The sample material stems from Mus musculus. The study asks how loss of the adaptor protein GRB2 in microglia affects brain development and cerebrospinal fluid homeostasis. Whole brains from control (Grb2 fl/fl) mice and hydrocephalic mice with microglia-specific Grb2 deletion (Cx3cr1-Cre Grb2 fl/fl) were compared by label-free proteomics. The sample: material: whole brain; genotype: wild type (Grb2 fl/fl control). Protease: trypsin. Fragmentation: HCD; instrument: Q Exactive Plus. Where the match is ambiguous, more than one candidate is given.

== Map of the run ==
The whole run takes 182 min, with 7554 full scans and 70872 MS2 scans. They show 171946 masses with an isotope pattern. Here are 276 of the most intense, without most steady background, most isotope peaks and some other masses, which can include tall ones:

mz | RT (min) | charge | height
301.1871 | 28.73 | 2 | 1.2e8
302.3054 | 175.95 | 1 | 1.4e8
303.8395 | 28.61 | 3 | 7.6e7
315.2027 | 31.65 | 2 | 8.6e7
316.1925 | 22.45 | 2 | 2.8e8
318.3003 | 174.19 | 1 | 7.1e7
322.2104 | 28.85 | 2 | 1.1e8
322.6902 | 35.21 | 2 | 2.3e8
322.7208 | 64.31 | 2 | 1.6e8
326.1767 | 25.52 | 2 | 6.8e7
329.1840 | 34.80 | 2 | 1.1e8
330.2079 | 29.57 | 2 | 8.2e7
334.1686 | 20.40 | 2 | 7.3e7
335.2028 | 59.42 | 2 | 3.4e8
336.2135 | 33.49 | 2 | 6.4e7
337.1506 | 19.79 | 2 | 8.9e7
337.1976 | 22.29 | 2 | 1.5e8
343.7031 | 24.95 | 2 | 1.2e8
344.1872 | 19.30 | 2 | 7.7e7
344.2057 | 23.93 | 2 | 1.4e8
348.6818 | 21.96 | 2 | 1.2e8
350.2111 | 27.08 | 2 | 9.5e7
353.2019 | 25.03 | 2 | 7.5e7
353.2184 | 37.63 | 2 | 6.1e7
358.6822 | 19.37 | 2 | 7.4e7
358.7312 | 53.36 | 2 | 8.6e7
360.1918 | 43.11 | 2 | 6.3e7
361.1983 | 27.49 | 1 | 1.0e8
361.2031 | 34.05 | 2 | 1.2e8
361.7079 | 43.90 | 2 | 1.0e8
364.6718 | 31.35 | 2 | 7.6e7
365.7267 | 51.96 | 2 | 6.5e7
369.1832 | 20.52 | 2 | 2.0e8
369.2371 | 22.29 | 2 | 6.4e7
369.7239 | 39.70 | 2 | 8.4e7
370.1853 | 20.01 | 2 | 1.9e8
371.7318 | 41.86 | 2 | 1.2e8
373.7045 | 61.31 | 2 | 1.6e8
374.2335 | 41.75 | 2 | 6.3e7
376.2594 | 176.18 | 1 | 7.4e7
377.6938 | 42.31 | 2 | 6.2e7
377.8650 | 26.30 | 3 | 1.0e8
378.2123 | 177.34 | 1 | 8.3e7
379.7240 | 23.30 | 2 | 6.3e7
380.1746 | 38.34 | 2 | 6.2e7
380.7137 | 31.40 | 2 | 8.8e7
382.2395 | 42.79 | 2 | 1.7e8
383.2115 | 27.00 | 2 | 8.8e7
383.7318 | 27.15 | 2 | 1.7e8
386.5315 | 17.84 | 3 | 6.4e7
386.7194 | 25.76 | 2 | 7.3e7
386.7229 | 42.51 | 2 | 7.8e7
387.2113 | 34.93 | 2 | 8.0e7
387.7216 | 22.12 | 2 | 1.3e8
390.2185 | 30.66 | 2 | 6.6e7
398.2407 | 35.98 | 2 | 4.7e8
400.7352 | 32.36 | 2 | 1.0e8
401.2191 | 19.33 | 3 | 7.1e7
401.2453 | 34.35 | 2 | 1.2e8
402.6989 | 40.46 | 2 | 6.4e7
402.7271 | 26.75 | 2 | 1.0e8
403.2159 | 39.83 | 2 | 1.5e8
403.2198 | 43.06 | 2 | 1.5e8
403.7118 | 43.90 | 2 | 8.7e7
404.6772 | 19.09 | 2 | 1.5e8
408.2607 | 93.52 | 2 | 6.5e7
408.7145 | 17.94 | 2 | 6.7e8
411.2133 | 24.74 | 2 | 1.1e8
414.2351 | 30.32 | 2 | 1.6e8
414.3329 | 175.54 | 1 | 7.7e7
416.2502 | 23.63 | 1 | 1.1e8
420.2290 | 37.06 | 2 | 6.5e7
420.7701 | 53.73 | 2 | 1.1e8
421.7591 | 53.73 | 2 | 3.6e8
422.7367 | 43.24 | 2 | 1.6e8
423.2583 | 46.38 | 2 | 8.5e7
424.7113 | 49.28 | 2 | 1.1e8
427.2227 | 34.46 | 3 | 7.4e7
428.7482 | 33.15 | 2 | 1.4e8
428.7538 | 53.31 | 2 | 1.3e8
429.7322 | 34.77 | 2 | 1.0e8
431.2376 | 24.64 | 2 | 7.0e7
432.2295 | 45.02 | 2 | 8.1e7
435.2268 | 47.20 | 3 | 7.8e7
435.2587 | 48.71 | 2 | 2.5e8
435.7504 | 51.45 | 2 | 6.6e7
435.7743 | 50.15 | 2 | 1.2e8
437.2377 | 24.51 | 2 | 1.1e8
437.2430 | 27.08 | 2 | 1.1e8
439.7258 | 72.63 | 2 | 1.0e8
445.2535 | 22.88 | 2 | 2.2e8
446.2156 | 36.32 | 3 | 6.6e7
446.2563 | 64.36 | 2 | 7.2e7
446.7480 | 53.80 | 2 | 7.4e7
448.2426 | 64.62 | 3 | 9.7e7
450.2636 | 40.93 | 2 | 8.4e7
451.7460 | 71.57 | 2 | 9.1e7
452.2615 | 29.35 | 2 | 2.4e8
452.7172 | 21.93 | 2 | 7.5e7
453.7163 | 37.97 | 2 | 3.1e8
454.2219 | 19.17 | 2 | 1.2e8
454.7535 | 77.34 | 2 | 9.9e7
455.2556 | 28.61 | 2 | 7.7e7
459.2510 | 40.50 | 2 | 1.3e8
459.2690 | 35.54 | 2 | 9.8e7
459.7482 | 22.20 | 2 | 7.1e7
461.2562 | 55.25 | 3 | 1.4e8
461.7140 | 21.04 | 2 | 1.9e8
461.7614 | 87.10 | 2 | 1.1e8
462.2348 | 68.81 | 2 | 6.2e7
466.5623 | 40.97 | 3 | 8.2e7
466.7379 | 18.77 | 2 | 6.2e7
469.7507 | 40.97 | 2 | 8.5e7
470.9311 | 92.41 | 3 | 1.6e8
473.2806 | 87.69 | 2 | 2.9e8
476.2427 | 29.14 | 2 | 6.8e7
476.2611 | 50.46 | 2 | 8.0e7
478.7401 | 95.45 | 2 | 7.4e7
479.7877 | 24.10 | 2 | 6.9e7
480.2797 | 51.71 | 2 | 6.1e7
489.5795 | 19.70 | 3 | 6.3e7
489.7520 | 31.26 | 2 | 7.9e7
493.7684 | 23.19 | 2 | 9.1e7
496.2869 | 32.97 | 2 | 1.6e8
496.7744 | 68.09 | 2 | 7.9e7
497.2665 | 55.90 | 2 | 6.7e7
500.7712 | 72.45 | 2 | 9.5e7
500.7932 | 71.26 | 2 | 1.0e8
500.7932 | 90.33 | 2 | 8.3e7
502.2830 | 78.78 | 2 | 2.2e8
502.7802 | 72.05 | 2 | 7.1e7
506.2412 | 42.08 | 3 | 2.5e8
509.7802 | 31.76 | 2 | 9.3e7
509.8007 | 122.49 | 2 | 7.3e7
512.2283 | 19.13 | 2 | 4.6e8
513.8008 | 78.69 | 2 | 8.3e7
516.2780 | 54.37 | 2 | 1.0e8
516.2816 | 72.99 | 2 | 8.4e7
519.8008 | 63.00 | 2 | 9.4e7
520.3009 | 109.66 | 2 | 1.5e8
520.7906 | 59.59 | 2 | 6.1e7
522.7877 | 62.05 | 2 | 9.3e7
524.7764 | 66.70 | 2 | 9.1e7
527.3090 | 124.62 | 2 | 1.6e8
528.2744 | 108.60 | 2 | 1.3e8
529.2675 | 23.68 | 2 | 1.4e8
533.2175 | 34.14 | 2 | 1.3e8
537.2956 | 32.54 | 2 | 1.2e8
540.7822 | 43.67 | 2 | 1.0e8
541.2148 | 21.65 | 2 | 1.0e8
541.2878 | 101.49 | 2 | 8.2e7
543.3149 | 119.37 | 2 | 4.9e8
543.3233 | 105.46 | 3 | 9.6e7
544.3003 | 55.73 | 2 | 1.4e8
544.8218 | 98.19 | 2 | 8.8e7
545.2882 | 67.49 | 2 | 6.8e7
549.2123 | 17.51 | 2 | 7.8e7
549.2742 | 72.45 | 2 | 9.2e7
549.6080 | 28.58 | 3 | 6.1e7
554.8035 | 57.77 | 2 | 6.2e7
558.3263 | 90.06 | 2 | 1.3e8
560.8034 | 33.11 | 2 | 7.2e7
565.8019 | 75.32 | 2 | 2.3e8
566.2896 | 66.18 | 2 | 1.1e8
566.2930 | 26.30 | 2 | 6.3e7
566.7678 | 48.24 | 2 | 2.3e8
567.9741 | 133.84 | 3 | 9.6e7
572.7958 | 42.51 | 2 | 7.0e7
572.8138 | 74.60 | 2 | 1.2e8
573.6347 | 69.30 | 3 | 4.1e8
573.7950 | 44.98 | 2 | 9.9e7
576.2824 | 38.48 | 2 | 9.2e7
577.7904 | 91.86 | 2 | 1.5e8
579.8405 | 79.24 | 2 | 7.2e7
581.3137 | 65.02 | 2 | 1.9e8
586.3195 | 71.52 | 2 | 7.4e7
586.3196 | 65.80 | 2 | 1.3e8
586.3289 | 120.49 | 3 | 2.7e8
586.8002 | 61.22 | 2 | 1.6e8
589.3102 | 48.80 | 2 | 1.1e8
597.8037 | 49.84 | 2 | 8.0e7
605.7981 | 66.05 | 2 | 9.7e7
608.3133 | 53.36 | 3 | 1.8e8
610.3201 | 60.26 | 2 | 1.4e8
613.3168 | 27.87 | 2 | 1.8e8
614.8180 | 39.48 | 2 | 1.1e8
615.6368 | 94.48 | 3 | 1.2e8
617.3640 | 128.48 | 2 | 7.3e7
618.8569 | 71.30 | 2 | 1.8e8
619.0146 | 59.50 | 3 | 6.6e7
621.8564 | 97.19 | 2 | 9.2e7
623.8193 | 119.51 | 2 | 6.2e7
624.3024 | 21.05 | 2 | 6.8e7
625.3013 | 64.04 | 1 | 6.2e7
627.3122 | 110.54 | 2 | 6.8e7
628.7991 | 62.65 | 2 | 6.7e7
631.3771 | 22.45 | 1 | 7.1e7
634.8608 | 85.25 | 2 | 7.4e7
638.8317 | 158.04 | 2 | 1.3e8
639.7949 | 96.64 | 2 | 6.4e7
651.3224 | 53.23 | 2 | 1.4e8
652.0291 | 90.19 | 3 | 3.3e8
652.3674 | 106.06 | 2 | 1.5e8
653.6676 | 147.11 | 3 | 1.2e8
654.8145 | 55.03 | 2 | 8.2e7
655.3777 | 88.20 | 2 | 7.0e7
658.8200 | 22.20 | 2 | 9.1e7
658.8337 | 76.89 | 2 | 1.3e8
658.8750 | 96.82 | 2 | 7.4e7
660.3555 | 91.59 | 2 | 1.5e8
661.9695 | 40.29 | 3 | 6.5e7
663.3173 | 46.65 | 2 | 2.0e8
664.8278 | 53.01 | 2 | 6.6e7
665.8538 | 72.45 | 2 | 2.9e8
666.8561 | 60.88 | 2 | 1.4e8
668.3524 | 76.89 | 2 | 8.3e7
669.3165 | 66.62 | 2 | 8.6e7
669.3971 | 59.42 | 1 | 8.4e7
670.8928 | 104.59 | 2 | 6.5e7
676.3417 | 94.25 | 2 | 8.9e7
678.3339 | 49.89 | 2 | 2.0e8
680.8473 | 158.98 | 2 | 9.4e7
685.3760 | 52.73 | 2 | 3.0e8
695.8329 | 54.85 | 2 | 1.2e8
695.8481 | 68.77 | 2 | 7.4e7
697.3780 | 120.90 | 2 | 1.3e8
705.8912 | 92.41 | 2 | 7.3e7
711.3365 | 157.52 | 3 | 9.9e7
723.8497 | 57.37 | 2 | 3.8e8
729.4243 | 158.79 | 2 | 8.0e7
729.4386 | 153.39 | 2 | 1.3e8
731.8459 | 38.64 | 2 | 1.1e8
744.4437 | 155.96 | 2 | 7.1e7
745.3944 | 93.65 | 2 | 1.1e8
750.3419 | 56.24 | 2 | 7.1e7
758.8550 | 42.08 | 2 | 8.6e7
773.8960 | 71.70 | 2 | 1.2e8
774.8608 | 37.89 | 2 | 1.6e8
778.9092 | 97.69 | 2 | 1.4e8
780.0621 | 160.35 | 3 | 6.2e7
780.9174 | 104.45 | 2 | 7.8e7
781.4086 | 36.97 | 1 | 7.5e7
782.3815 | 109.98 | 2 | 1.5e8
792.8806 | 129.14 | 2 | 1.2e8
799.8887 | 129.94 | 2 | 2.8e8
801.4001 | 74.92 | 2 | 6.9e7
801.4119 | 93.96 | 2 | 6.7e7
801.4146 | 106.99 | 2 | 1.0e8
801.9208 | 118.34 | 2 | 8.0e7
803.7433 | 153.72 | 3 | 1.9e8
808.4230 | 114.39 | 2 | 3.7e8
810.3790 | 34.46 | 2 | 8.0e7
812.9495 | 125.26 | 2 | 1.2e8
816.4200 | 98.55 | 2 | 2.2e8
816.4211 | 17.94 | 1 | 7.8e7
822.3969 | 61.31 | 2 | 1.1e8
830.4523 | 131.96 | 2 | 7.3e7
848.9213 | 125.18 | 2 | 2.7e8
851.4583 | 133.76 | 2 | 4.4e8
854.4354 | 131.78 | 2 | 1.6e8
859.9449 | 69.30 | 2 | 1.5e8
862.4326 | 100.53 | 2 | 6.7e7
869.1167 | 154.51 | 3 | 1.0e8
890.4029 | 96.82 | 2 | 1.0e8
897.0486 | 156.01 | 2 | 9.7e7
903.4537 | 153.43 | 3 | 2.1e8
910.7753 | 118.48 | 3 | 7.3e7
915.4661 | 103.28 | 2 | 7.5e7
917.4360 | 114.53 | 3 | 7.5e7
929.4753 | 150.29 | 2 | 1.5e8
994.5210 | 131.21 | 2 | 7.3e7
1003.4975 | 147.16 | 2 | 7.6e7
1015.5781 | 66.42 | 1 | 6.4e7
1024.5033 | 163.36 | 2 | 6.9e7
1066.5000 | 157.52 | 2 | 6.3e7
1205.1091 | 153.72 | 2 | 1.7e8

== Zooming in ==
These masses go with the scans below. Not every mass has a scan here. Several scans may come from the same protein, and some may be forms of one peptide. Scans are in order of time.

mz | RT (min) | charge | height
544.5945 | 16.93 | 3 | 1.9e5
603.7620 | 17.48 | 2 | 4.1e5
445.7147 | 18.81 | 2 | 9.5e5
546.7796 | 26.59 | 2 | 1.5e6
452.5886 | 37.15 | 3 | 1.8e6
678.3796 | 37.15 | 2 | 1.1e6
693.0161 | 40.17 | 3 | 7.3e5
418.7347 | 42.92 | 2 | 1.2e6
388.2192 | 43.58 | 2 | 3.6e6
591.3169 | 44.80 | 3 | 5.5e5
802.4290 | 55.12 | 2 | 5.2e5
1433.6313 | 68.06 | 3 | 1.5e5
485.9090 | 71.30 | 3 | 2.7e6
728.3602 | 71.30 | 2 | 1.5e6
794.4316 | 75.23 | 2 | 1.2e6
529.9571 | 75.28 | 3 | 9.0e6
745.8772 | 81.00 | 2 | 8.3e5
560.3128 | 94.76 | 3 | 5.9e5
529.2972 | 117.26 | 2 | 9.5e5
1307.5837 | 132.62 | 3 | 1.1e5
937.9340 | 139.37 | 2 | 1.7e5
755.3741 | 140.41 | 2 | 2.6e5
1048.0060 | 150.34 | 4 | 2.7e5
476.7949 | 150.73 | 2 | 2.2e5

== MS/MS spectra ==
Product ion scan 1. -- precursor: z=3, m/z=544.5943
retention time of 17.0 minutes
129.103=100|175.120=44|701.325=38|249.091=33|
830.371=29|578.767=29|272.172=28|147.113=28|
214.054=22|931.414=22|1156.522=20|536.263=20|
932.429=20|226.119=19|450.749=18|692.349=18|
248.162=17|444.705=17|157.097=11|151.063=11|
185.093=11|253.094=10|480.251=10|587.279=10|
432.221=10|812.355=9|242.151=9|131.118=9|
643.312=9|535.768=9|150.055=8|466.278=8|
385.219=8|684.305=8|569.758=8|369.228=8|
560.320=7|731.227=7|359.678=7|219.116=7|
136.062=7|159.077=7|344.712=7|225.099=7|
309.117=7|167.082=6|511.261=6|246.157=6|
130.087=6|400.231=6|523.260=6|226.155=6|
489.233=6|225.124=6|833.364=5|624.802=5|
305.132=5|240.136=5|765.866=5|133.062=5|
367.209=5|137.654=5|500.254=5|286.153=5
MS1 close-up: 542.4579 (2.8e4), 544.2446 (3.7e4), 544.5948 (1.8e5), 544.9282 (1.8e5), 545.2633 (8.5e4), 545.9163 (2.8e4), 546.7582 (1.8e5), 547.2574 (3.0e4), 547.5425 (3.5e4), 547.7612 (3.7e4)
Ions assigned: y1-H2O (129.103), y1-NH3 (130.087), y1 (147.113), b2-CH4SO (185.093), y2 (248.162), b2 (249.091), y3-H2O (367.209), y3 (385.219), y4 (500.254), b9++ (523.260), y10-H2O++ (569.758), y10++ (578.767), y5 (587.279), y6-NH3 (684.305), y12++ (692.349), y6 (701.325), y13++ (765.866), y7-H2O (812.355), y7 (830.371), y8 (931.414), y10 (1156.522)
Peptide matches:
1. TM[+15.9949]VKPQTENSDHTK [high]
Protein: BTB/POZ domain-containing protein 8 (Btbd8, D3YUB6)

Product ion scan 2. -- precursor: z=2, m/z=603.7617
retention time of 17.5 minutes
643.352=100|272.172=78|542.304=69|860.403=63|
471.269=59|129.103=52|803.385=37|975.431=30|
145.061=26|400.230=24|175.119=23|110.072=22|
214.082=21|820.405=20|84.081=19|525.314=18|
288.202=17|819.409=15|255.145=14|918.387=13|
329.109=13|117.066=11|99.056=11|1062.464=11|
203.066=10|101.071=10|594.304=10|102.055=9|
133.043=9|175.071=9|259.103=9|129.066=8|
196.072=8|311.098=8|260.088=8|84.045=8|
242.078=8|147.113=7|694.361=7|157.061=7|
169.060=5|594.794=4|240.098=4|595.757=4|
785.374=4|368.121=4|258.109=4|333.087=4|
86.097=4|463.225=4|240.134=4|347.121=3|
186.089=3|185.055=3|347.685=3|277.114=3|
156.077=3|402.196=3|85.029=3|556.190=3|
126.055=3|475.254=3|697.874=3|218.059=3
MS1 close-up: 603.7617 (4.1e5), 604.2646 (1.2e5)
Ions assigned: imm Q-NH3 (84.045), imm Q (101.071), a2 (117.066), imm C(cam) (133.043), b2 (145.061), int. SS-H2O (157.061), int. SS (175.071), y1 (175.119), int. SN[+0.9840]-H2O (185.055), int. SN[+0.9840] (203.066), b3-H2O (214.082), int. GC[+57.0215] (218.059), int. SN[+0.9840]G-H2O (242.078), y2-NH3 (255.145), int. SN[+0.9840]G (260.088), y2 (272.172), b4-H2O (329.109), int. N[+0.9840]GC[+57.0215] (333.087), b4 (347.121), y3 (400.230), y7++ (402.196), y4 (471.269), y5 (542.304), y6 (643.352), y7-H2O (785.374), y7 (803.385), y8 (860.403), y9 (975.431), y10 (1062.464)
Peptide matches:
1. GSSN[+0.9840]GC[+57.0215]TAAQPR [high]
Protein: BTB/POZ domain-containing protein 8 (Btbd8, D3YUB6)

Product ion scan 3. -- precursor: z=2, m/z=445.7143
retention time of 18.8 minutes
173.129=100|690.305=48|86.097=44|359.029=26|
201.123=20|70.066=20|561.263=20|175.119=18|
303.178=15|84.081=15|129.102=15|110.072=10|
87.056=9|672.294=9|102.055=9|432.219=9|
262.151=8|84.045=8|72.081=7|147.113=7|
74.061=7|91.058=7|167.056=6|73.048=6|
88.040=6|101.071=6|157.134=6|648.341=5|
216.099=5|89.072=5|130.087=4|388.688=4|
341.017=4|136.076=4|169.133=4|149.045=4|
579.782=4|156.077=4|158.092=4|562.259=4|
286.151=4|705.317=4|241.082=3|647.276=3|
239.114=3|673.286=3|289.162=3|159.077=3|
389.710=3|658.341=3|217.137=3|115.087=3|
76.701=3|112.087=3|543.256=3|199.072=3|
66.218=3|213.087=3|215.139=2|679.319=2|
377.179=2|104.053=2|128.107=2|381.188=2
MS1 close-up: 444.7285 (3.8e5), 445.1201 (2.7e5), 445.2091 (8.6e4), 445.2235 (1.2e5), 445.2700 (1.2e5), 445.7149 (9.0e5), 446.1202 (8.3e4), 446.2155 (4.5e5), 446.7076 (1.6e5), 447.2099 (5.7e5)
Ions assigned: imm E-H2O (84.045), imm L/I (86.097), imm Q (101.071), imm E (102.055), imm R-NH3 (112.087), y1-NH3 (158.092), a2 (173.129), y1 (175.119), b2 (201.123), y2-NH3 (286.151), y2 (303.178), y3 (432.219), y4-H2O (543.256), y4 (561.263), y5-H2O (672.294), y5-NH3 (673.286), y5 (690.305)
Peptide matches:
1. SLEEEQR [high]
Protein: Rho guanine nucleotide exchange factor 7 (Arhgef7, Q9ES28)

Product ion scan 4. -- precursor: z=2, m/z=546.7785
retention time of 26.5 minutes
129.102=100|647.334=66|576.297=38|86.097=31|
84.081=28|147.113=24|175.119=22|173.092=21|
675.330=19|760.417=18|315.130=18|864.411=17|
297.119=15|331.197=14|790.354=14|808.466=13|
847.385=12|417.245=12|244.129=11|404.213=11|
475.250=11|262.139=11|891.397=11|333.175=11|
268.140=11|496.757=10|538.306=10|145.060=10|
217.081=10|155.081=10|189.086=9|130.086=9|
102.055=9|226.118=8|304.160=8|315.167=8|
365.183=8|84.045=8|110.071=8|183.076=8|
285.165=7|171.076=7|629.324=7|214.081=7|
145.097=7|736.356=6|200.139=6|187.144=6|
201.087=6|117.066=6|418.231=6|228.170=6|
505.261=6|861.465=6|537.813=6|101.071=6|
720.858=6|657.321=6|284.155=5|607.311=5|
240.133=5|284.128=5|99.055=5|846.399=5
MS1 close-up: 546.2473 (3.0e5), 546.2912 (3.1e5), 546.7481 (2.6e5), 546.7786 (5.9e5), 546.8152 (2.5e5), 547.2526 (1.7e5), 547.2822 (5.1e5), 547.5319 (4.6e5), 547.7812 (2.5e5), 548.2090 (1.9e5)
Ions assigned: imm K-NH3 (84.081), imm L/I (86.097), a2 (117.066), y1-H2O (129.102), y1-NH3 (130.086), b2 (145.060), y1 (147.113), b3-H2O (214.081), y2-H2O (244.129), y2 (262.139), b4-H2O (315.130), y3-H2O (315.167), y3 (333.175), y4 (404.213), y5 (475.250), y6 (576.297), y7-H2O (629.324), y7 (647.334), y8 (760.417), y9 (861.465)
Peptide matches:
1. GSSTIATAAADK [high]
Protein: Exportin-2 (Cse1l, Q9ERK4)

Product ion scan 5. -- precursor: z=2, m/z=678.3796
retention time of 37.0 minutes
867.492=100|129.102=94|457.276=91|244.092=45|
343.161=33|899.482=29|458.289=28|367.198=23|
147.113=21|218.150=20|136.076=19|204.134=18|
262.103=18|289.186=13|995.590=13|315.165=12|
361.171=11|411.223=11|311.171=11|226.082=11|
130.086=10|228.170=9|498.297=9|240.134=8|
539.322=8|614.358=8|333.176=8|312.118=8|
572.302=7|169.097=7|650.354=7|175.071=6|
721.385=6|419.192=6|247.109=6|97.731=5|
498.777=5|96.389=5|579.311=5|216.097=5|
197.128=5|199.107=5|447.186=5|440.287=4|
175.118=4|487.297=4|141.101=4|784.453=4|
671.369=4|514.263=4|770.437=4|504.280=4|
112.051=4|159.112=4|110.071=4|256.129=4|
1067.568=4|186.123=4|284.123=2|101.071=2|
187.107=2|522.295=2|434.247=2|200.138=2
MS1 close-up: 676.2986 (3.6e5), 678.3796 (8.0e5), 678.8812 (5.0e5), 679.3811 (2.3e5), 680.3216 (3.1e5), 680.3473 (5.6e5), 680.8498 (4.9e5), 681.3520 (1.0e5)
Ions assigned: y1-H2O (129.102), y1-NH3 (130.086), int. PA-CO (141.101), y1 (147.113), int. SV-CO (159.112), int. PA (169.097), b2 (175.071), int. SV (187.107), int. PV (197.128), y2-H2O (200.138), y2 (218.150), int. VK (228.170), int. PAA (240.134), b3-H2O (244.092), b3 (262.103), int. DPA (284.123), y3 (289.186), int. PAAA (311.171), a4 (333.176), b4-H2O (343.161), b4 (361.171), int. PVVD (411.223), y9++ (434.247), y5 (457.276), y10++ (498.297), y11-NH3++ (539.322), y6 (572.302), int. PVVDPA (579.311), y7 (671.369), y8 (770.437), b8 (784.453), y9 (867.492), b9 (899.482), y10 (995.590), b11 (1067.568)
Peptide matches:
1. SSSVKPVVDPAAAK [high]
Protein: Anamorsin (Ciapin1, Q8WTY4)

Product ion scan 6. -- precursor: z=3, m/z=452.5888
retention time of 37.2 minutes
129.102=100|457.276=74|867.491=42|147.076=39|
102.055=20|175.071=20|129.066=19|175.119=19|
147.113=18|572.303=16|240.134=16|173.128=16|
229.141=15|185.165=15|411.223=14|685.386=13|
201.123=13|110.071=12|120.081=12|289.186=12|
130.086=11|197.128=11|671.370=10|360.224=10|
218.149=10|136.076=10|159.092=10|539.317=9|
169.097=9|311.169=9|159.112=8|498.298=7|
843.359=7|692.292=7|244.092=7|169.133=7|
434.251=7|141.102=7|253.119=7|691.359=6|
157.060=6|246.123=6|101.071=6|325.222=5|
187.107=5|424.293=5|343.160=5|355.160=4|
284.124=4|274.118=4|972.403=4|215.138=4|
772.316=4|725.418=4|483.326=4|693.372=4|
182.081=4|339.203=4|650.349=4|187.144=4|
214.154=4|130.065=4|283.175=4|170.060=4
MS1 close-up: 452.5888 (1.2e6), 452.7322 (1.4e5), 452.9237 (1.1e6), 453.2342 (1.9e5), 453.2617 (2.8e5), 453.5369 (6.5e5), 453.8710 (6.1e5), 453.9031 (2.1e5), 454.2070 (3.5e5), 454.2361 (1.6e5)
Same neutral mass as scan 5, at another charge and at about the same time. Shared peaks include that scan's y2, y3, y5, y6, y7, y9, y9++ and y10++.
Ions assigned: y1-H2O (129.102), y1-NH3 (130.086), int. PA-CO (141.102), a2 (147.076), y1 (147.113), b2-H2O (157.060), int. SV-CO (159.112), int. PA (169.097), int. PV-CO (169.133), b2 (175.071), int. SV (187.107), int. PV (197.128), y2-NH3 (201.123), y2 (218.149), y5++ (229.141), int. PAA (240.134), b3-H2O (244.092), int. DPA (284.124), y3 (289.186), int. PAAA (311.169), int. VKP (325.222), b4-H2O (343.160), int. DPAA (355.160), y4 (360.224), int. PVVD (411.223), int. VKPV (424.293), y9++ (434.251), y5 (457.276), y10++ (498.298), y11-NH3++ (539.317), y6 (572.303), y7 (671.370), b7 (685.386), y9 (867.491)
Peptide matches:
1. SSSVKPVVDPAAAK [high]
Protein: Anamorsin (Ciapin1, Q8WTY4)

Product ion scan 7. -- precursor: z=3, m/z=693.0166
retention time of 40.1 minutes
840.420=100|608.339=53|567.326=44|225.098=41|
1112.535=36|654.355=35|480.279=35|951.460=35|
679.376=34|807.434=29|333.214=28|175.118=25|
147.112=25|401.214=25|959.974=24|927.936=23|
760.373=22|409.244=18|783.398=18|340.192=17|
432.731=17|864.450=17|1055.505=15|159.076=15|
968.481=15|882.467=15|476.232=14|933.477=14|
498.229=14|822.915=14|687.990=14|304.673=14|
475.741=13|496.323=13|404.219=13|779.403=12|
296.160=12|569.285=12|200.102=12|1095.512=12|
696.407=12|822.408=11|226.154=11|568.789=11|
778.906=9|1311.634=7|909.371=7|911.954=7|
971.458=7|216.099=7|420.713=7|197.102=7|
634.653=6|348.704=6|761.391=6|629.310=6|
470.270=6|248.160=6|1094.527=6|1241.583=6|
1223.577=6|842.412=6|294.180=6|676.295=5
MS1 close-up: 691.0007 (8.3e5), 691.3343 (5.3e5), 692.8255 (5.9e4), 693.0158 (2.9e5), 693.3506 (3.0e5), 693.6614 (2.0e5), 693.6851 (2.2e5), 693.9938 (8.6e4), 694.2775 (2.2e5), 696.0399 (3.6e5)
Ions assigned: y1 (147.112), b2 (159.076), int. HS-CO (197.102), int. AQ (200.102), int. SQ (216.099), int. HS (225.098), int. PPT (296.160), y3 (333.214), int. PPTL (409.244), y8++ (420.713), y4 (470.270), y9-H2O++ (475.741), y9-NH3++ (476.232), int. PPTLA (480.279), y5 (567.326), int. PPTLAQ (608.339), y6 (654.355), y7 (783.398), y8-H2O (822.408), y8 (840.420), y9-NH3 (951.460), y19++ (959.974), y9 (968.481), y10 (1055.505), y11-H2O (1094.527), y11-NH3 (1095.512), y11 (1112.535), y12-NH3 (1223.577), y13 (1311.634)
Peptide matches:
1. SAPPTLAQAQGSQGESPHSVK [high]
Protein: BTB/POZ domain-containing protein 8 (Btbd8, D3YUB6)

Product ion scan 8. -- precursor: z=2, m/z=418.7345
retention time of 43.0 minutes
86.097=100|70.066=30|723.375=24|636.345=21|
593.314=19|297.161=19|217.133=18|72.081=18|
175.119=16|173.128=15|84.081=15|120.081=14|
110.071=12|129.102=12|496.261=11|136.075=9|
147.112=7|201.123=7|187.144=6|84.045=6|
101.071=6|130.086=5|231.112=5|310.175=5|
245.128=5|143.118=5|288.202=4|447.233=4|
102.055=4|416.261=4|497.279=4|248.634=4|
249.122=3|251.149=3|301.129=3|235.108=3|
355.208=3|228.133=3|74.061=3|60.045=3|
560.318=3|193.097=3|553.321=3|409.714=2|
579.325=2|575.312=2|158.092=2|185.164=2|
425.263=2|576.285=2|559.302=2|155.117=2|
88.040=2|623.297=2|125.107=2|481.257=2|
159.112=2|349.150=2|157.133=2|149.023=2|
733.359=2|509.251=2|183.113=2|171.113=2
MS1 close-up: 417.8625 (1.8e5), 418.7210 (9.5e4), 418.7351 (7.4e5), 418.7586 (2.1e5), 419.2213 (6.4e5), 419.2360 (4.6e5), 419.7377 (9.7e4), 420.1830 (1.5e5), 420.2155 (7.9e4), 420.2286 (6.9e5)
Ions assigned: imm S (60.045), imm Q-NH3 (84.045), imm L/I (86.097), imm Q (101.071), imm Y (136.075), y1-NH3 (158.092), a2 (173.128), y1 (175.119), b2-H2O (183.113), b2 (201.123), y2 (288.202), int. GYQ (349.150), y3 (416.261), y4 (579.325), y5 (636.345), y6 (723.375)
Peptide matches:
1. LSGYQLR [medium]
2. LSGYQIR [very low]
I/L variants: identical fragment masses.
Protein: ER membrane protein complex subunit 1 (Emc1, Q8C7X2) (or a close relative)

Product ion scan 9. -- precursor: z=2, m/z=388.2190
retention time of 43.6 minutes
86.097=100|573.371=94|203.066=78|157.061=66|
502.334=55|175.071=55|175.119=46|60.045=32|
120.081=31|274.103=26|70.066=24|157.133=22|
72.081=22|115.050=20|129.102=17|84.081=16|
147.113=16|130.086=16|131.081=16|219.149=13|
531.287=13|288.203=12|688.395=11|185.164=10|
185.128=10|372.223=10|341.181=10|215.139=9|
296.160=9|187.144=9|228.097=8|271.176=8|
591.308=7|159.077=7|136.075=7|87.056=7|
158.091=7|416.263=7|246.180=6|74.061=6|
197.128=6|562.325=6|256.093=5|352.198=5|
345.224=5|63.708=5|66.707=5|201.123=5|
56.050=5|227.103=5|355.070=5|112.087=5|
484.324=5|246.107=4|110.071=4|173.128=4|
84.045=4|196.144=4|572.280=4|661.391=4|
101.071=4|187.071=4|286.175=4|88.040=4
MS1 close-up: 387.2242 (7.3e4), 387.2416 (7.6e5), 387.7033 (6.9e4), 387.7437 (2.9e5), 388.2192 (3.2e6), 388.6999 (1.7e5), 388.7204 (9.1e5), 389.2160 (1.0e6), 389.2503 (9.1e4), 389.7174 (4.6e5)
Ions assigned: a1 (60.045), imm T (74.061), imm L/I (86.097), imm D (88.040), imm R-NH3 (112.087), int. AL-CO (157.133), y1-NH3 (158.091), int. DA-CO (159.077), a2 (175.071), y1 (175.119), int. AL (185.128), int. DA (187.071), int. LT-CO (187.144), int. LT-H2O (197.128), b2 (203.066), int. LT (215.139), a3 (246.107), b3-H2O (256.093), y2-NH3 (271.176), b3 (274.103), int. ALT (286.175), y2 (288.203), y3-NH3 (372.223), y4-H2O (484.324), y4 (502.334), y5 (573.371), y6 (688.395)
Peptide matches:
1. SDALTLR [high]
Protein: V-type proton ATPase subunit D (Atp6v1d, P57746)

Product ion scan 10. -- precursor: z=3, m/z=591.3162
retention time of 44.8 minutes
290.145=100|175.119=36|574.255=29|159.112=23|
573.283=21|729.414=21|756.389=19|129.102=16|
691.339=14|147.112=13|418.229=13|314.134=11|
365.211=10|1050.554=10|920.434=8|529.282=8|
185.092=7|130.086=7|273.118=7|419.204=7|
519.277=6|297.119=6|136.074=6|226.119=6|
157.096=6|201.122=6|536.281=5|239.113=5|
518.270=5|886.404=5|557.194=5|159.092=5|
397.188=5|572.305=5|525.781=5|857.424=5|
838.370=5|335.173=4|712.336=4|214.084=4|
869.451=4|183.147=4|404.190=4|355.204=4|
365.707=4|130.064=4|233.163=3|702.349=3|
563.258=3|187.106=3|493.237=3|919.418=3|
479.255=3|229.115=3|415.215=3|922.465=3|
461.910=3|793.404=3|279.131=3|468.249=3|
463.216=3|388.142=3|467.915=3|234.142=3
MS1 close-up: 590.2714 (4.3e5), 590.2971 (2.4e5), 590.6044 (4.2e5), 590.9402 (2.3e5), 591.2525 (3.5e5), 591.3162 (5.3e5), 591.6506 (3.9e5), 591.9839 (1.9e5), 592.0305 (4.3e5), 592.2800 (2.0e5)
Ions assigned: y1-H2O (129.102), y1-NH3 (130.086), y1 (147.112), a2 (159.112), b2 (187.106), y2 (234.142), y7++ (365.211), y4 (418.229), int. PSHP (419.204), y9-H2O++ (468.249), y5 (519.277), y10++ (525.781), y15+++ (529.282), int. PSHTL (536.281), y7 (729.414), y10 (1050.554)
Peptide matches:
1. SVPSHTLPSHPLTPSSK [fairly high]
Protein: Rho guanine nucleotide exchange factor 7 (Arhgef7, Q9ES28)

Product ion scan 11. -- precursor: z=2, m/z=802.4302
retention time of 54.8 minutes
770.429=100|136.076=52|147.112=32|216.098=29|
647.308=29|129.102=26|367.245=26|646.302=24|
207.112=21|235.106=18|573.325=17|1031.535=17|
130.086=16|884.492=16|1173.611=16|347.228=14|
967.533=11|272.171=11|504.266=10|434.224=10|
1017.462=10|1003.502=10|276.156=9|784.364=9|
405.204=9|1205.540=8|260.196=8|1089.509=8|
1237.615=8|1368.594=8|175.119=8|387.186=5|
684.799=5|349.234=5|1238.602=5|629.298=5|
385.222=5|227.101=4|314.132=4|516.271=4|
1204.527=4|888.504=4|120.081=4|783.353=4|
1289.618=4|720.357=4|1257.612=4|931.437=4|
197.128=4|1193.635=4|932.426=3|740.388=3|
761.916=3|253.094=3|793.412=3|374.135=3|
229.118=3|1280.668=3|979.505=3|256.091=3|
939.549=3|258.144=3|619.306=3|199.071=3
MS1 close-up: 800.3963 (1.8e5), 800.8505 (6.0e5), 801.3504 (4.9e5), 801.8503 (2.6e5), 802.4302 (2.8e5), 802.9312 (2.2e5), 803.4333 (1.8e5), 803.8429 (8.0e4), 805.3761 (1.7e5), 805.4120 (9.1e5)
Ions assigned: y1-H2O (129.102), y1-NH3 (130.086), y1 (147.112), y2 (260.196), int. PES (314.132), y3 (347.228), b3-H2O (349.234), b3 (367.245), int. PEM[+15.9949] (374.135), b9++ (516.271), y5 (573.325), y11++ (619.306), y6 (720.357), p-CH4SO++ (770.429), p-H2O++ (793.412), b8 (884.492), b9-CH4SO (967.533), y9-CH4SO (979.505), b9 (1031.535), y11-CH4SO (1173.611), b11-CH4SO (1193.635), y11 (1237.615), b11 (1257.612), b12-CH4SO (1280.668)
Peptide matches:
1. LPRPPPPEM[+15.9949]PESLK [fairly high]
Protein: Solute carrier family 25 member 3 (Slc25a3, Q8VEM8)

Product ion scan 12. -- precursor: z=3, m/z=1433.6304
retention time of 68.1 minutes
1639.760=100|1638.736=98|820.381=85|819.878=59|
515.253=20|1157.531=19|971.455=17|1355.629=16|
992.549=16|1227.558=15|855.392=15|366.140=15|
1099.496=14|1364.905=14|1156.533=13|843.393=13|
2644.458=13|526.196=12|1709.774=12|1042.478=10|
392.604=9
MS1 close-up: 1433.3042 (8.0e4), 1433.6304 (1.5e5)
Ions assigned: b9-H2O (843.393), y7 (855.392), b11 (1099.496), b12 (1156.533), b12 13C (1157.531), y24++ (1355.629), y31-NH3++ (1709.774)
Peptide matches:
1. SPTSTNSSVHTGSDVEQDPEKKAPSSHFSASEESMDFLDK as its M+3 isotope [very low]
2. SPTSTNSSVHTGSDVEQ[+0.9840]DPEKKAPSSHFSASEESMDFLDK as its M+2 isotope [very low]
3. SPTSTN[+0.9840]SSVHTGSDVEQDPEKKAPSSHFSASEESMDFLDK as its M+2 isotope [very low]
The 1 Da shift has two readings: isotope or deamidation.
Protein: Protein kinase C binding protein 1 (Zmynd8, Q80Y82), if the peptide is right

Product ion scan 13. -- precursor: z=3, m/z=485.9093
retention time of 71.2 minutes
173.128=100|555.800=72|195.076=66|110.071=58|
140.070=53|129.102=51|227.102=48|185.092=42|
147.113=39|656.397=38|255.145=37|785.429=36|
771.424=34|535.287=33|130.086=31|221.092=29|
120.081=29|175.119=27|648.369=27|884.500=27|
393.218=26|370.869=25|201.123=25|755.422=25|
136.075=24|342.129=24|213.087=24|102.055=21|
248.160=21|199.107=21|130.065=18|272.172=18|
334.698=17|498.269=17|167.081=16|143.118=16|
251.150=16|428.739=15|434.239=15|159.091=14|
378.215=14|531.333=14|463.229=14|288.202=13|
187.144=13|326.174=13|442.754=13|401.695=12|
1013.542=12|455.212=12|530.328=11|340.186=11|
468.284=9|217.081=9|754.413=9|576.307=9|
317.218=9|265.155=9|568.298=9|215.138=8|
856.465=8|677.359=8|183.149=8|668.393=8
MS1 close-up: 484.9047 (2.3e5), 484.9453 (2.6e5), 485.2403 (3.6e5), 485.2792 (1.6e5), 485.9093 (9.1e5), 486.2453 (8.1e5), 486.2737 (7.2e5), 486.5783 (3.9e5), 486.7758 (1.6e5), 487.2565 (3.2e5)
Ions assigned: a1 (102.055), imm H (110.071), y1-H2O (129.102), y1-NH3 (130.086), y1 (147.113), imm W (159.091), b2-H2O (213.087), y2 (248.160), int. DPE (342.129), y9+++ (370.869), y6++ (393.218), y3 (434.239), y7++ (442.754), int. PEVH (463.229), y8-H2O++ (498.269), y4 (535.287), y9++ (555.800), y5 (648.369), int. PEVHLT (677.359), y6 (785.429), y7 (884.500), y8 (1013.542)
Peptide matches:
1. ETDPEVHLTWTK [high]
Protein: Solute carrier family 12 member 5 (Slc12a5, Q91V14)

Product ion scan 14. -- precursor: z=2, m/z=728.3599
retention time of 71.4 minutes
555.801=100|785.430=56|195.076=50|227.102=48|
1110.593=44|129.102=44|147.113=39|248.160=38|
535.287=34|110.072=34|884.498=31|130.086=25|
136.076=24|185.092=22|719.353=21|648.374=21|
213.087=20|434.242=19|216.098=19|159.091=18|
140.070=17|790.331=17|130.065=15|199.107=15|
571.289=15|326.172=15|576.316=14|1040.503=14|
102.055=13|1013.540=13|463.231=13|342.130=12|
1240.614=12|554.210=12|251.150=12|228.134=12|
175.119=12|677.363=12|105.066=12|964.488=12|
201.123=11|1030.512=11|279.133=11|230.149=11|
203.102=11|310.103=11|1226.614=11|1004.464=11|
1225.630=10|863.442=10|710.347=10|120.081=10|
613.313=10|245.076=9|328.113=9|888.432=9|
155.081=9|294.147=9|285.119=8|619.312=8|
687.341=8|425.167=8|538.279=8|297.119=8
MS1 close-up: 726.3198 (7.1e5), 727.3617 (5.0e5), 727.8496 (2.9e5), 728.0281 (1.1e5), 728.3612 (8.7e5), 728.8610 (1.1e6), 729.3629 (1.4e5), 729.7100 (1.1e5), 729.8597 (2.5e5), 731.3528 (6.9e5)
The same neutral mass as scan 13, in a different charge state and at about the same time. Shared peaks include scan 13's y2, y3, y4, y5, y6, y7, y8 and y9++.
Ions assigned: a1 (102.055), imm H (110.072), y1-H2O (129.102), y1-NH3 (130.086), y1 (147.113), imm W (159.091), int. PE-CO (199.107), a2 (203.102), b2-H2O (213.087), int. PE (227.102), y2-H2O (230.149), y2 (248.160), int. HL (251.150), int. PEV (326.172), b3-H2O (328.113), int. DPE (342.130), b4-H2O (425.167), y3 (434.242), int. PEVH (463.231), y4 (535.287), int. HLTW (538.279), b5-H2O (554.210), y9++ (555.801), int. PEVHL (576.316), y10++ (613.313), y5 (648.374), int. PEVHLT (677.363), p-H2O++ (719.353), y6 (785.430), b7-H2O (790.331), y7 (884.498), b9-H2O (1004.464), y8 (1013.540), y9 (1110.593), y10 (1225.630)
Peptide matches:
1. ETDPEVHLTWTK [high]
Protein: Solute carrier family 12 member 5 (Slc12a5, Q91V14)

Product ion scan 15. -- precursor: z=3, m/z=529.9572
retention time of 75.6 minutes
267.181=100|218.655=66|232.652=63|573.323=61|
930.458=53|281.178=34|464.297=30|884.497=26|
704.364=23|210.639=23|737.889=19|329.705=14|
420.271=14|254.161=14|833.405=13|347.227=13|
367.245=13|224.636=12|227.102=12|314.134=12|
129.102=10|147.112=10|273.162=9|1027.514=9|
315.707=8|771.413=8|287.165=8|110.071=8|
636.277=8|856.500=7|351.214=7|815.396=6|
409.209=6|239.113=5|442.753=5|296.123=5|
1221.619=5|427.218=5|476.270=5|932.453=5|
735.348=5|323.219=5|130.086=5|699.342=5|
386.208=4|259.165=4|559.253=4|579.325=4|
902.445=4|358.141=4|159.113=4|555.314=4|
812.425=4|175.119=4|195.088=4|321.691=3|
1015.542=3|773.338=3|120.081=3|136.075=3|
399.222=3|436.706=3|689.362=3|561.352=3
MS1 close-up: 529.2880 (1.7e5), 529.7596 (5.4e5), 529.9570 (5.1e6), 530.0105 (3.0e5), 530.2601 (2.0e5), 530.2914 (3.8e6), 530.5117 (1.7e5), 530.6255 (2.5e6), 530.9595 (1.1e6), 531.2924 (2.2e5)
Compared with scan 11, the neutral mass is about 16.00 Da lighter. Recurring here: that scan's b3, b8, y1, y3 and y5. Shifted by that mass: that scan's b9 to 1015.542, y6 to 704.364, y11 to 1221.619.
Ions assigned: y1-H2O (129.102), y1-NH3 (130.086), y1 (147.112), b3-H2O++ (175.119), int. PE (227.102), b4++ (232.652), int. PR (254.161), b5++ (281.178), y5++ (287.165), int. PES-H2O (296.123), int. PES (314.134), b6++ (329.705), y3 (347.227), int. PRP (351.214), int. PEM (358.141), b3 (367.245), int. PESL (427.218), b8++ (442.753), b4 (464.297), y4 (476.270), y5-H2O (555.314), b5 (561.352), y5 (573.323), y12++ (689.362), y6 (704.364), y13++ (737.889), y7-H2O (815.396), y7 (833.405), a8 (856.500), b8 (884.497), y8 (930.458), b9 (1015.542), y9 (1027.514), y11 (1221.619)
Peptide matches:
1. LPRPPPPEMPESLK [high]
Protein: Solute carrier family 25 member 3 (Slc25a3, Q8VEM8)

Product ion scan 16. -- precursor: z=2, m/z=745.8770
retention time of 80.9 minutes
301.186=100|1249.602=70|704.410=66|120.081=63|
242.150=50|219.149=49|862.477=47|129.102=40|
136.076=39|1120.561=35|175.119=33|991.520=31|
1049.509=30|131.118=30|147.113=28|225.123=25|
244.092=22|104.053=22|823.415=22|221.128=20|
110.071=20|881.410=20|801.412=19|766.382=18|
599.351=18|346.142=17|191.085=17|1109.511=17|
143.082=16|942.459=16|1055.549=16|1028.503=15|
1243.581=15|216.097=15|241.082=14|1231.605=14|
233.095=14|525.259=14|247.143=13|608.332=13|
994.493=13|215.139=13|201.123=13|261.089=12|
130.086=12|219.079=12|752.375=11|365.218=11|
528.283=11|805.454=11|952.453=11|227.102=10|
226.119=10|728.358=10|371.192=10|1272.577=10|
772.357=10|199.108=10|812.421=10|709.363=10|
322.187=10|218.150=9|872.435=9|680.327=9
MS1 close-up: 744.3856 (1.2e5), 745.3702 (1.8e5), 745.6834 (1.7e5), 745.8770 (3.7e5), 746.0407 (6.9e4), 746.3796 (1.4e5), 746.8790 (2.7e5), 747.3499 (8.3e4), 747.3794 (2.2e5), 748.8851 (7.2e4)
Ions assigned: imm F (120.081), y1 (175.119), b2-NH3 (225.123), b2 (242.150), b3 (371.192), y12-H2O++ (680.327), y6 (704.410), y7 (805.454), y8 (862.477), y9 (991.520), y10 (1120.561), y11 (1249.602)
Peptide matches:
1. LQEEEGTPFTAIR [high]
Protein: Cyclin-dependent kinase 14 (Cdk14, O35495)
Another precursor seems to contribute: TFTGEHVVALMPEAGSPQHAR (3+), giving y7 (752.375), b7 (772.357), y8 (823.415), y9 (952.453), y10 (1049.509), b10 (1055.549)

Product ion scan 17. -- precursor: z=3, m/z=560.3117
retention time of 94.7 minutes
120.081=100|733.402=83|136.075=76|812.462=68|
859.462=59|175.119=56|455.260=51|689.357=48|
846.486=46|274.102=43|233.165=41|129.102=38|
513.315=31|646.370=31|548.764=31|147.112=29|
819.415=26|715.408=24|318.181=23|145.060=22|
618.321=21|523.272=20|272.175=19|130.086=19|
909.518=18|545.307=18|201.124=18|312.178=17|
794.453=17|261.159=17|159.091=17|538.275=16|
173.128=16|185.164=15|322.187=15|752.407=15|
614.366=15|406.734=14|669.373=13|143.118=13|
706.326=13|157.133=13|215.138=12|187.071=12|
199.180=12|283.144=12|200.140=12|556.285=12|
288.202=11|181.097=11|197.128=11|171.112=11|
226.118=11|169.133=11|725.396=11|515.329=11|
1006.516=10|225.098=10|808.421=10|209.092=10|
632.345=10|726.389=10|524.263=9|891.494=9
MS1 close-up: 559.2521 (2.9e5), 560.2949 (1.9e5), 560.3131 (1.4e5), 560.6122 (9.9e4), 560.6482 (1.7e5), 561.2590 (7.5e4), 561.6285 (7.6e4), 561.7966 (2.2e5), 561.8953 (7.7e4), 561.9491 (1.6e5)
Ions assigned: imm F (120.081), a2 (157.133), y1 (175.119), y2 (288.202), b3 (322.187), y7++ (406.734), y8++ (455.260), y4 (513.315), b5-H2O (538.275), b5 (556.285), y5 (614.366), b12++ (632.345), b6 (669.373), y6 (715.408), b7-H2O (752.407), y7-H2O (794.453), y7 (812.462), y8-H2O (891.494), y8 (909.518)
Peptide matches:
1. ALHSFITPPTTPQLR [high]
Protein: Kinase suppressor of Ras 1 (Ksr1, Q61097)

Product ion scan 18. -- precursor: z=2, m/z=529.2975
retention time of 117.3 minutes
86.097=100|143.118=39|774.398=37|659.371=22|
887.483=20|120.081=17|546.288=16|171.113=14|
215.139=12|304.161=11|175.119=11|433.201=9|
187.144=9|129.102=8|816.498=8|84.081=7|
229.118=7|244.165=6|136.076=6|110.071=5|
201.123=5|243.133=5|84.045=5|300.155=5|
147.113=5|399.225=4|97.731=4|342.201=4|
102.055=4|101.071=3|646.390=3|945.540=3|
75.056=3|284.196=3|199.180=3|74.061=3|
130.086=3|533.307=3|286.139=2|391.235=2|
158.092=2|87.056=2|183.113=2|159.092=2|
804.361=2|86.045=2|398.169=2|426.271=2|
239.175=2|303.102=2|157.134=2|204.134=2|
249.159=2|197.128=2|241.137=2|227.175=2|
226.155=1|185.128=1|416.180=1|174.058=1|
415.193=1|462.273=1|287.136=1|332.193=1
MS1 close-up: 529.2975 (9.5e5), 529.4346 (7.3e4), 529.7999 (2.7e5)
Ions assigned: imm E-H2O (84.045), imm L/I (86.097), imm E (102.055), a2 (143.118), y1-NH3 (158.092), b2 (171.113), y1 (175.119), int. II-CO (199.180), int. ID-CO (201.123), int. II (227.175), int. ID (229.118), b3 (284.196), y2-NH3 (287.136), y2 (304.161), int. IID (342.201), b4 (399.225), y3-H2O (415.193), y3-NH3 (416.180), y3 (433.201), y4 (546.288), y5 (659.371), y6 (774.398), y7 (887.483)
Peptide matches:
1. GIIDLIEER [high]
Protein: Elongation factor G, mitochondrial (Gfm1, Q8K0D5)
Another precursor seems to contribute: IEGLLAAFPK (2+), giving y1 (147.113), b2 (243.133), y2 (244.165), b3 (300.155), y3 (391.235), y4 (462.273), y5 (533.307), y6 (646.390), y8 (816.498), y9 (945.540)

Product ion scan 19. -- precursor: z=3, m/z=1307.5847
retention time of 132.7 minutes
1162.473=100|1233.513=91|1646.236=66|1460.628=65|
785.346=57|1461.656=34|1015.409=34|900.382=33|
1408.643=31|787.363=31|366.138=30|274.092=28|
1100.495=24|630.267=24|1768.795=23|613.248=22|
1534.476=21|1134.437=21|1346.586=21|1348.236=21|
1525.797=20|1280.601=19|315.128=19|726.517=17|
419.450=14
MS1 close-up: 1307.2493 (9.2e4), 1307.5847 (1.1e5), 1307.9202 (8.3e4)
Ions assigned: int. AEN (315.128), b6-NH3 (613.248), b6 (630.267), y7 (785.346), y14++ (787.363), y8 (900.382), y9 (1015.409), y10 (1162.473), y11 (1233.513), y12 (1346.586), y26++ (1408.643), y13 (1460.628)
Peptide matches:
1. SEAENVGENSSPC[+57.0215]SSGTQQVQGIINLAFDDGAEHESR as its M+1 isotope [medium]
2. SEAENVGEN[+0.9840]SSPC[+57.0215]SSGTQQVQGIINLAFDDGAEHESR [very low]
The 1 Da shift has two readings: isotope or deamidation.
Protein: BTB/POZ domain-containing protein 8 (Btbd8, D3YUB6)

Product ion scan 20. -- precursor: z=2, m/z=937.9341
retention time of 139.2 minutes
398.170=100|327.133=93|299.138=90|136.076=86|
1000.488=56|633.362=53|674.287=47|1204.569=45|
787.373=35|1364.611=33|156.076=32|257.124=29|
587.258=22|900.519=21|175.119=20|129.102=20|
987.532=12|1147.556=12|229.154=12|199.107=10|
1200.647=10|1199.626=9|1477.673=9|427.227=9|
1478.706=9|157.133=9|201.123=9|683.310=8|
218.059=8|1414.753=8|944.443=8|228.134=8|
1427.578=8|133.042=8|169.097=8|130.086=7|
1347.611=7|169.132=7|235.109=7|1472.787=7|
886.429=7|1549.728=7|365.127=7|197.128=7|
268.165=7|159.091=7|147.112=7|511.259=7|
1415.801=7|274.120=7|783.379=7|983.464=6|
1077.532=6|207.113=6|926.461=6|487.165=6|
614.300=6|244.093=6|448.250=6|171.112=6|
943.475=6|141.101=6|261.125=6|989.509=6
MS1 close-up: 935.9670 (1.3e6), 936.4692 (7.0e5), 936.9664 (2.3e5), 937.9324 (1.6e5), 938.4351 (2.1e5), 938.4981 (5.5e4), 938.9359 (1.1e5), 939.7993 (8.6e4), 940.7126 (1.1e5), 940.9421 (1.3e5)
Ions assigned: imm C(cam) (133.042), imm Y (136.076), y1 (156.076), int. GL (171.112), int. LS (201.123), int. YA-CO (207.113), int. C[+57.0215]G (218.059), int. YA (235.109), y2 (257.124), int. LC[+57.0215] (274.120), a2 (299.138), b2 (327.133), int. C[+57.0215]GF (365.127), b3 (398.170), y4 (427.227), b4 (511.259), y5 (587.258), y6 (674.287), y7 (787.373), y8 (886.429), y9 (943.475), y10 (1000.488), y11 (1147.556), y12 (1204.569), y13 (1364.611), y14 (1477.673)
Peptide matches:
1. YYALC[+57.0215]GFGGVLSC[+57.0215]GLTH [high]
Protein: Solute carrier family 25 member 3 (Slc25a3, Q8VEM8)

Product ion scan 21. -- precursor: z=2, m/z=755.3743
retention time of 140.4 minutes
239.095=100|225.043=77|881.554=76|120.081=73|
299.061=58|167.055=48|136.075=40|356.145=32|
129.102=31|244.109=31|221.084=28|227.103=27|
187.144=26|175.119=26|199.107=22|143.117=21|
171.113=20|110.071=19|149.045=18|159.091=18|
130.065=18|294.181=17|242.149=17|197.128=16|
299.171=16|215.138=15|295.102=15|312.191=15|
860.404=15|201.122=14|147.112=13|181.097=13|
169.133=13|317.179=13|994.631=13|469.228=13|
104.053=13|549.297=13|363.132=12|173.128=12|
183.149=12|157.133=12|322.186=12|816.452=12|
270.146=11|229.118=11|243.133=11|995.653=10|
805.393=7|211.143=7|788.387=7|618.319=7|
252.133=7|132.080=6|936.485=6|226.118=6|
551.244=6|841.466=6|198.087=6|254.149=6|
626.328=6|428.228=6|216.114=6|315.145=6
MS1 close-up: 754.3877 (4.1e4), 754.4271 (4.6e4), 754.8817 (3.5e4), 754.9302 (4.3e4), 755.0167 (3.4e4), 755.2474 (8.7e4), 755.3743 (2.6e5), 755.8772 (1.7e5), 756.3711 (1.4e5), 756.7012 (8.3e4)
Ions assigned: imm M (104.053), imm Y (136.075), imm W (159.091), y2-H2O (171.113), a2 (216.114), b2 (244.109), y3-H2O (299.171), b3 (315.145), y3 (317.179), y5 (551.244), b6 (626.328)
Peptide matches:
1. GWAPTLIGYSM[+15.9949]QGL [low]
Protein: Solute carrier family 25 member 3 (Slc25a3, Q8VEM8), if the peptide is right

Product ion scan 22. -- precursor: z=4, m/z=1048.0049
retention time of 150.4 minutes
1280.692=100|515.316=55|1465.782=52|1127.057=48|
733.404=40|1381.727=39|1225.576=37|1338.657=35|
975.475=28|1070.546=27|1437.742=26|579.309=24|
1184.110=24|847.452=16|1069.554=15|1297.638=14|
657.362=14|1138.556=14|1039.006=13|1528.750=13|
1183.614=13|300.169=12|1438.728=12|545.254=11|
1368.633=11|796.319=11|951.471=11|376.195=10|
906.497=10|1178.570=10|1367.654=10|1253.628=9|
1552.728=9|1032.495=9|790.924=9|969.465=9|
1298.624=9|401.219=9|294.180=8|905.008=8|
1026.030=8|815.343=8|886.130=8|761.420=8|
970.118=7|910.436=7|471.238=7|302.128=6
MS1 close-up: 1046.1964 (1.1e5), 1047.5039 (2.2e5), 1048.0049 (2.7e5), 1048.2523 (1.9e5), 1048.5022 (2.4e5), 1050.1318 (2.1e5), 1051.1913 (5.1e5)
Ions assigned: b2 (300.169), b3 (401.219), y5 (515.316), y13++ (733.404), y14++ (790.924), y15++ (847.452), y18++ (1026.030), y19++ (1069.554), y20++ (1127.057), y21++ (1183.614), y21++ 13C (1184.110), y23++ (1297.638), y24-NH3++ (1338.657), y25-H2O++ (1381.727), y13 (1465.782)
Peptide matches:
1. LWTLSANDM[+15.9949]EDDSVDLIDSDELLDPEDLKRPDPASLK as its M+2 isotope [fairly high]
Protein: Anamorsin (Ciapin1, Q8WTY4)

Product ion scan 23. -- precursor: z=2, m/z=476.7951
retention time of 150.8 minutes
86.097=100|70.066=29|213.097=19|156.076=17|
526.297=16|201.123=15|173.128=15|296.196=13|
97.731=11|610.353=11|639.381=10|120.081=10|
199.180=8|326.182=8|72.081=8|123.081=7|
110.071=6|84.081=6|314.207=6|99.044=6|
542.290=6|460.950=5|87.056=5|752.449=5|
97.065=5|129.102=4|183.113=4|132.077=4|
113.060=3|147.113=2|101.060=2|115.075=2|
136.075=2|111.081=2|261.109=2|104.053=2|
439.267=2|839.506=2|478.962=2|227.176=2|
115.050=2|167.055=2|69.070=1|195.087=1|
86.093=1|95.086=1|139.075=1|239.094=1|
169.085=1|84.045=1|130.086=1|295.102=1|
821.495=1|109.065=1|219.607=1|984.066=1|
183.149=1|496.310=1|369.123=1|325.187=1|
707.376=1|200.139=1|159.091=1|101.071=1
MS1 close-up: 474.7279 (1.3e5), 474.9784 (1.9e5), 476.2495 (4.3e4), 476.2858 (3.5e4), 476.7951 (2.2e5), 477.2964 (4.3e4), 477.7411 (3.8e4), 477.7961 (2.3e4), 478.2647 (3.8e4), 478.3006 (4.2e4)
Ions assigned: imm E-H2O (84.045), imm K-NH3 (84.081), imm L/I (86.097), imm H (110.071), y1-H2O (129.102), y1-NH3 (130.086), y1 (147.113), int. LS-CO (173.128), int. LS-H2O (183.113), a2 (199.180), int. LS (201.123), b2 (227.176), b3-H2O (296.196), b3 (314.207), y4 (526.297), y5 (639.381), y7-H2O (821.495)
Peptide matches:
1. LLSLELHK [high]
Protein: Dynein regulatory complex protein 10 (Iqcd, Q9D3V1)

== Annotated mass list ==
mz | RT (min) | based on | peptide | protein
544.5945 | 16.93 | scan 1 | TM[+15.9949]VKPQTENSDHTK | Btbd8
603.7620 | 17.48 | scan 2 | GSSN[+0.9840]GC[+57.0215]TAAQPR | Btbd8
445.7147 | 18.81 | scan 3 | SLEEEQR | Arhgef7
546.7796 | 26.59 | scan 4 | GSSTIATAAADK | Cse1l
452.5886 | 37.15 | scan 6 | SSSVKPVVDPAAAK | Ciapin1
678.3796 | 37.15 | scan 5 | SSSVKPVVDPAAAK | Ciapin1
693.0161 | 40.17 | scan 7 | SAPPTLAQAQGSQGESPHSVK | Btbd8
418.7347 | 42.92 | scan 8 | LSGYQLR (I or L uncertain) | Emc1 (or a close relative)
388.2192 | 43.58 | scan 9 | SDALTLR | Atp6v1d
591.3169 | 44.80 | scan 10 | SVPSHTLPSHPLTPSSK | Arhgef7
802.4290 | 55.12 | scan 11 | LPRPPPPEM[+15.9949]PESLK | Slc25a3
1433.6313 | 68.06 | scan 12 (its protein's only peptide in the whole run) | SPTSTNSSVHTGSDVEQDPEKKAPSSHFSASEESMDFLDK as its M+3 isotope (only a guess) | Zmynd8, if the peptide is right (rests on one peptide)
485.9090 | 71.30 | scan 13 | ETDPEVHLTWTK | Slc12a5
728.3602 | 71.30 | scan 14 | ETDPEVHLTWTK | Slc12a5
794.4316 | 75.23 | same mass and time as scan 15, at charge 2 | LPRPPPPEMPESLK | Slc25a3
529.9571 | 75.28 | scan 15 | LPRPPPPEMPESLK | Slc25a3
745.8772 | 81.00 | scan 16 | LQEEEGTPFTAIR | Cdk14
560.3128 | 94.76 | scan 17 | ALHSFITPPTTPQLR | Ksr1
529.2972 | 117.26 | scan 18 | GIIDLIEER | Gfm1
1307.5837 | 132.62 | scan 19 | SEAENVGENSSPC[+57.0215]SSGTQQVQGIINLAFDDGAEHESR as its M+1 isotope (uncertain) | Btbd8
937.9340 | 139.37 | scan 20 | YYALC[+57.0215]GFGGVLSC[+57.0215]GLTH | Slc25a3
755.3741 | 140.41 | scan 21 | GWAPTLIGYSM[+15.9949]QGL (uncertain) | Slc25a3, if the peptide is right
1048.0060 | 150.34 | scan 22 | LWTLSANDM[+15.9949]EDDSVDLIDSDELLDPEDLKRPDPASLK as its M+2 isotope | Ciapin1
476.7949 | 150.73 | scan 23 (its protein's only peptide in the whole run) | LLSLELHK | Iqcd (rests on one peptide)

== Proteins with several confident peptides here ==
- Scans 1, 2, 7 and 19: 4 peptides of BTB/POZ domain-containing protein 8 (Btbd8, D3YUB6). These scans cover residues 629-642, 823-834, 837-857 and 1349-1385 of its 1751 residues.
- Scans 3 and 10: 2 peptides of Rho guanine nucleotide exchange factor 7 (Arhgef7, Q9ES28). These scans cover residues 570-586 and 830-836 of its 862 residues.
- Scans 5, 6 and 22: 2 peptides of Anamorsin (Ciapin1, Q8WTY4). These scans cover residues 181-231 of its 309 residues.
- Scans 11, 15 and 20: 2 peptides of Solute carrier family 25 member 3 (Slc25a3, Q8VEM8). These scans cover residues 59-75 and 337-350 of its 357 residues. Scan 21 may belong here too.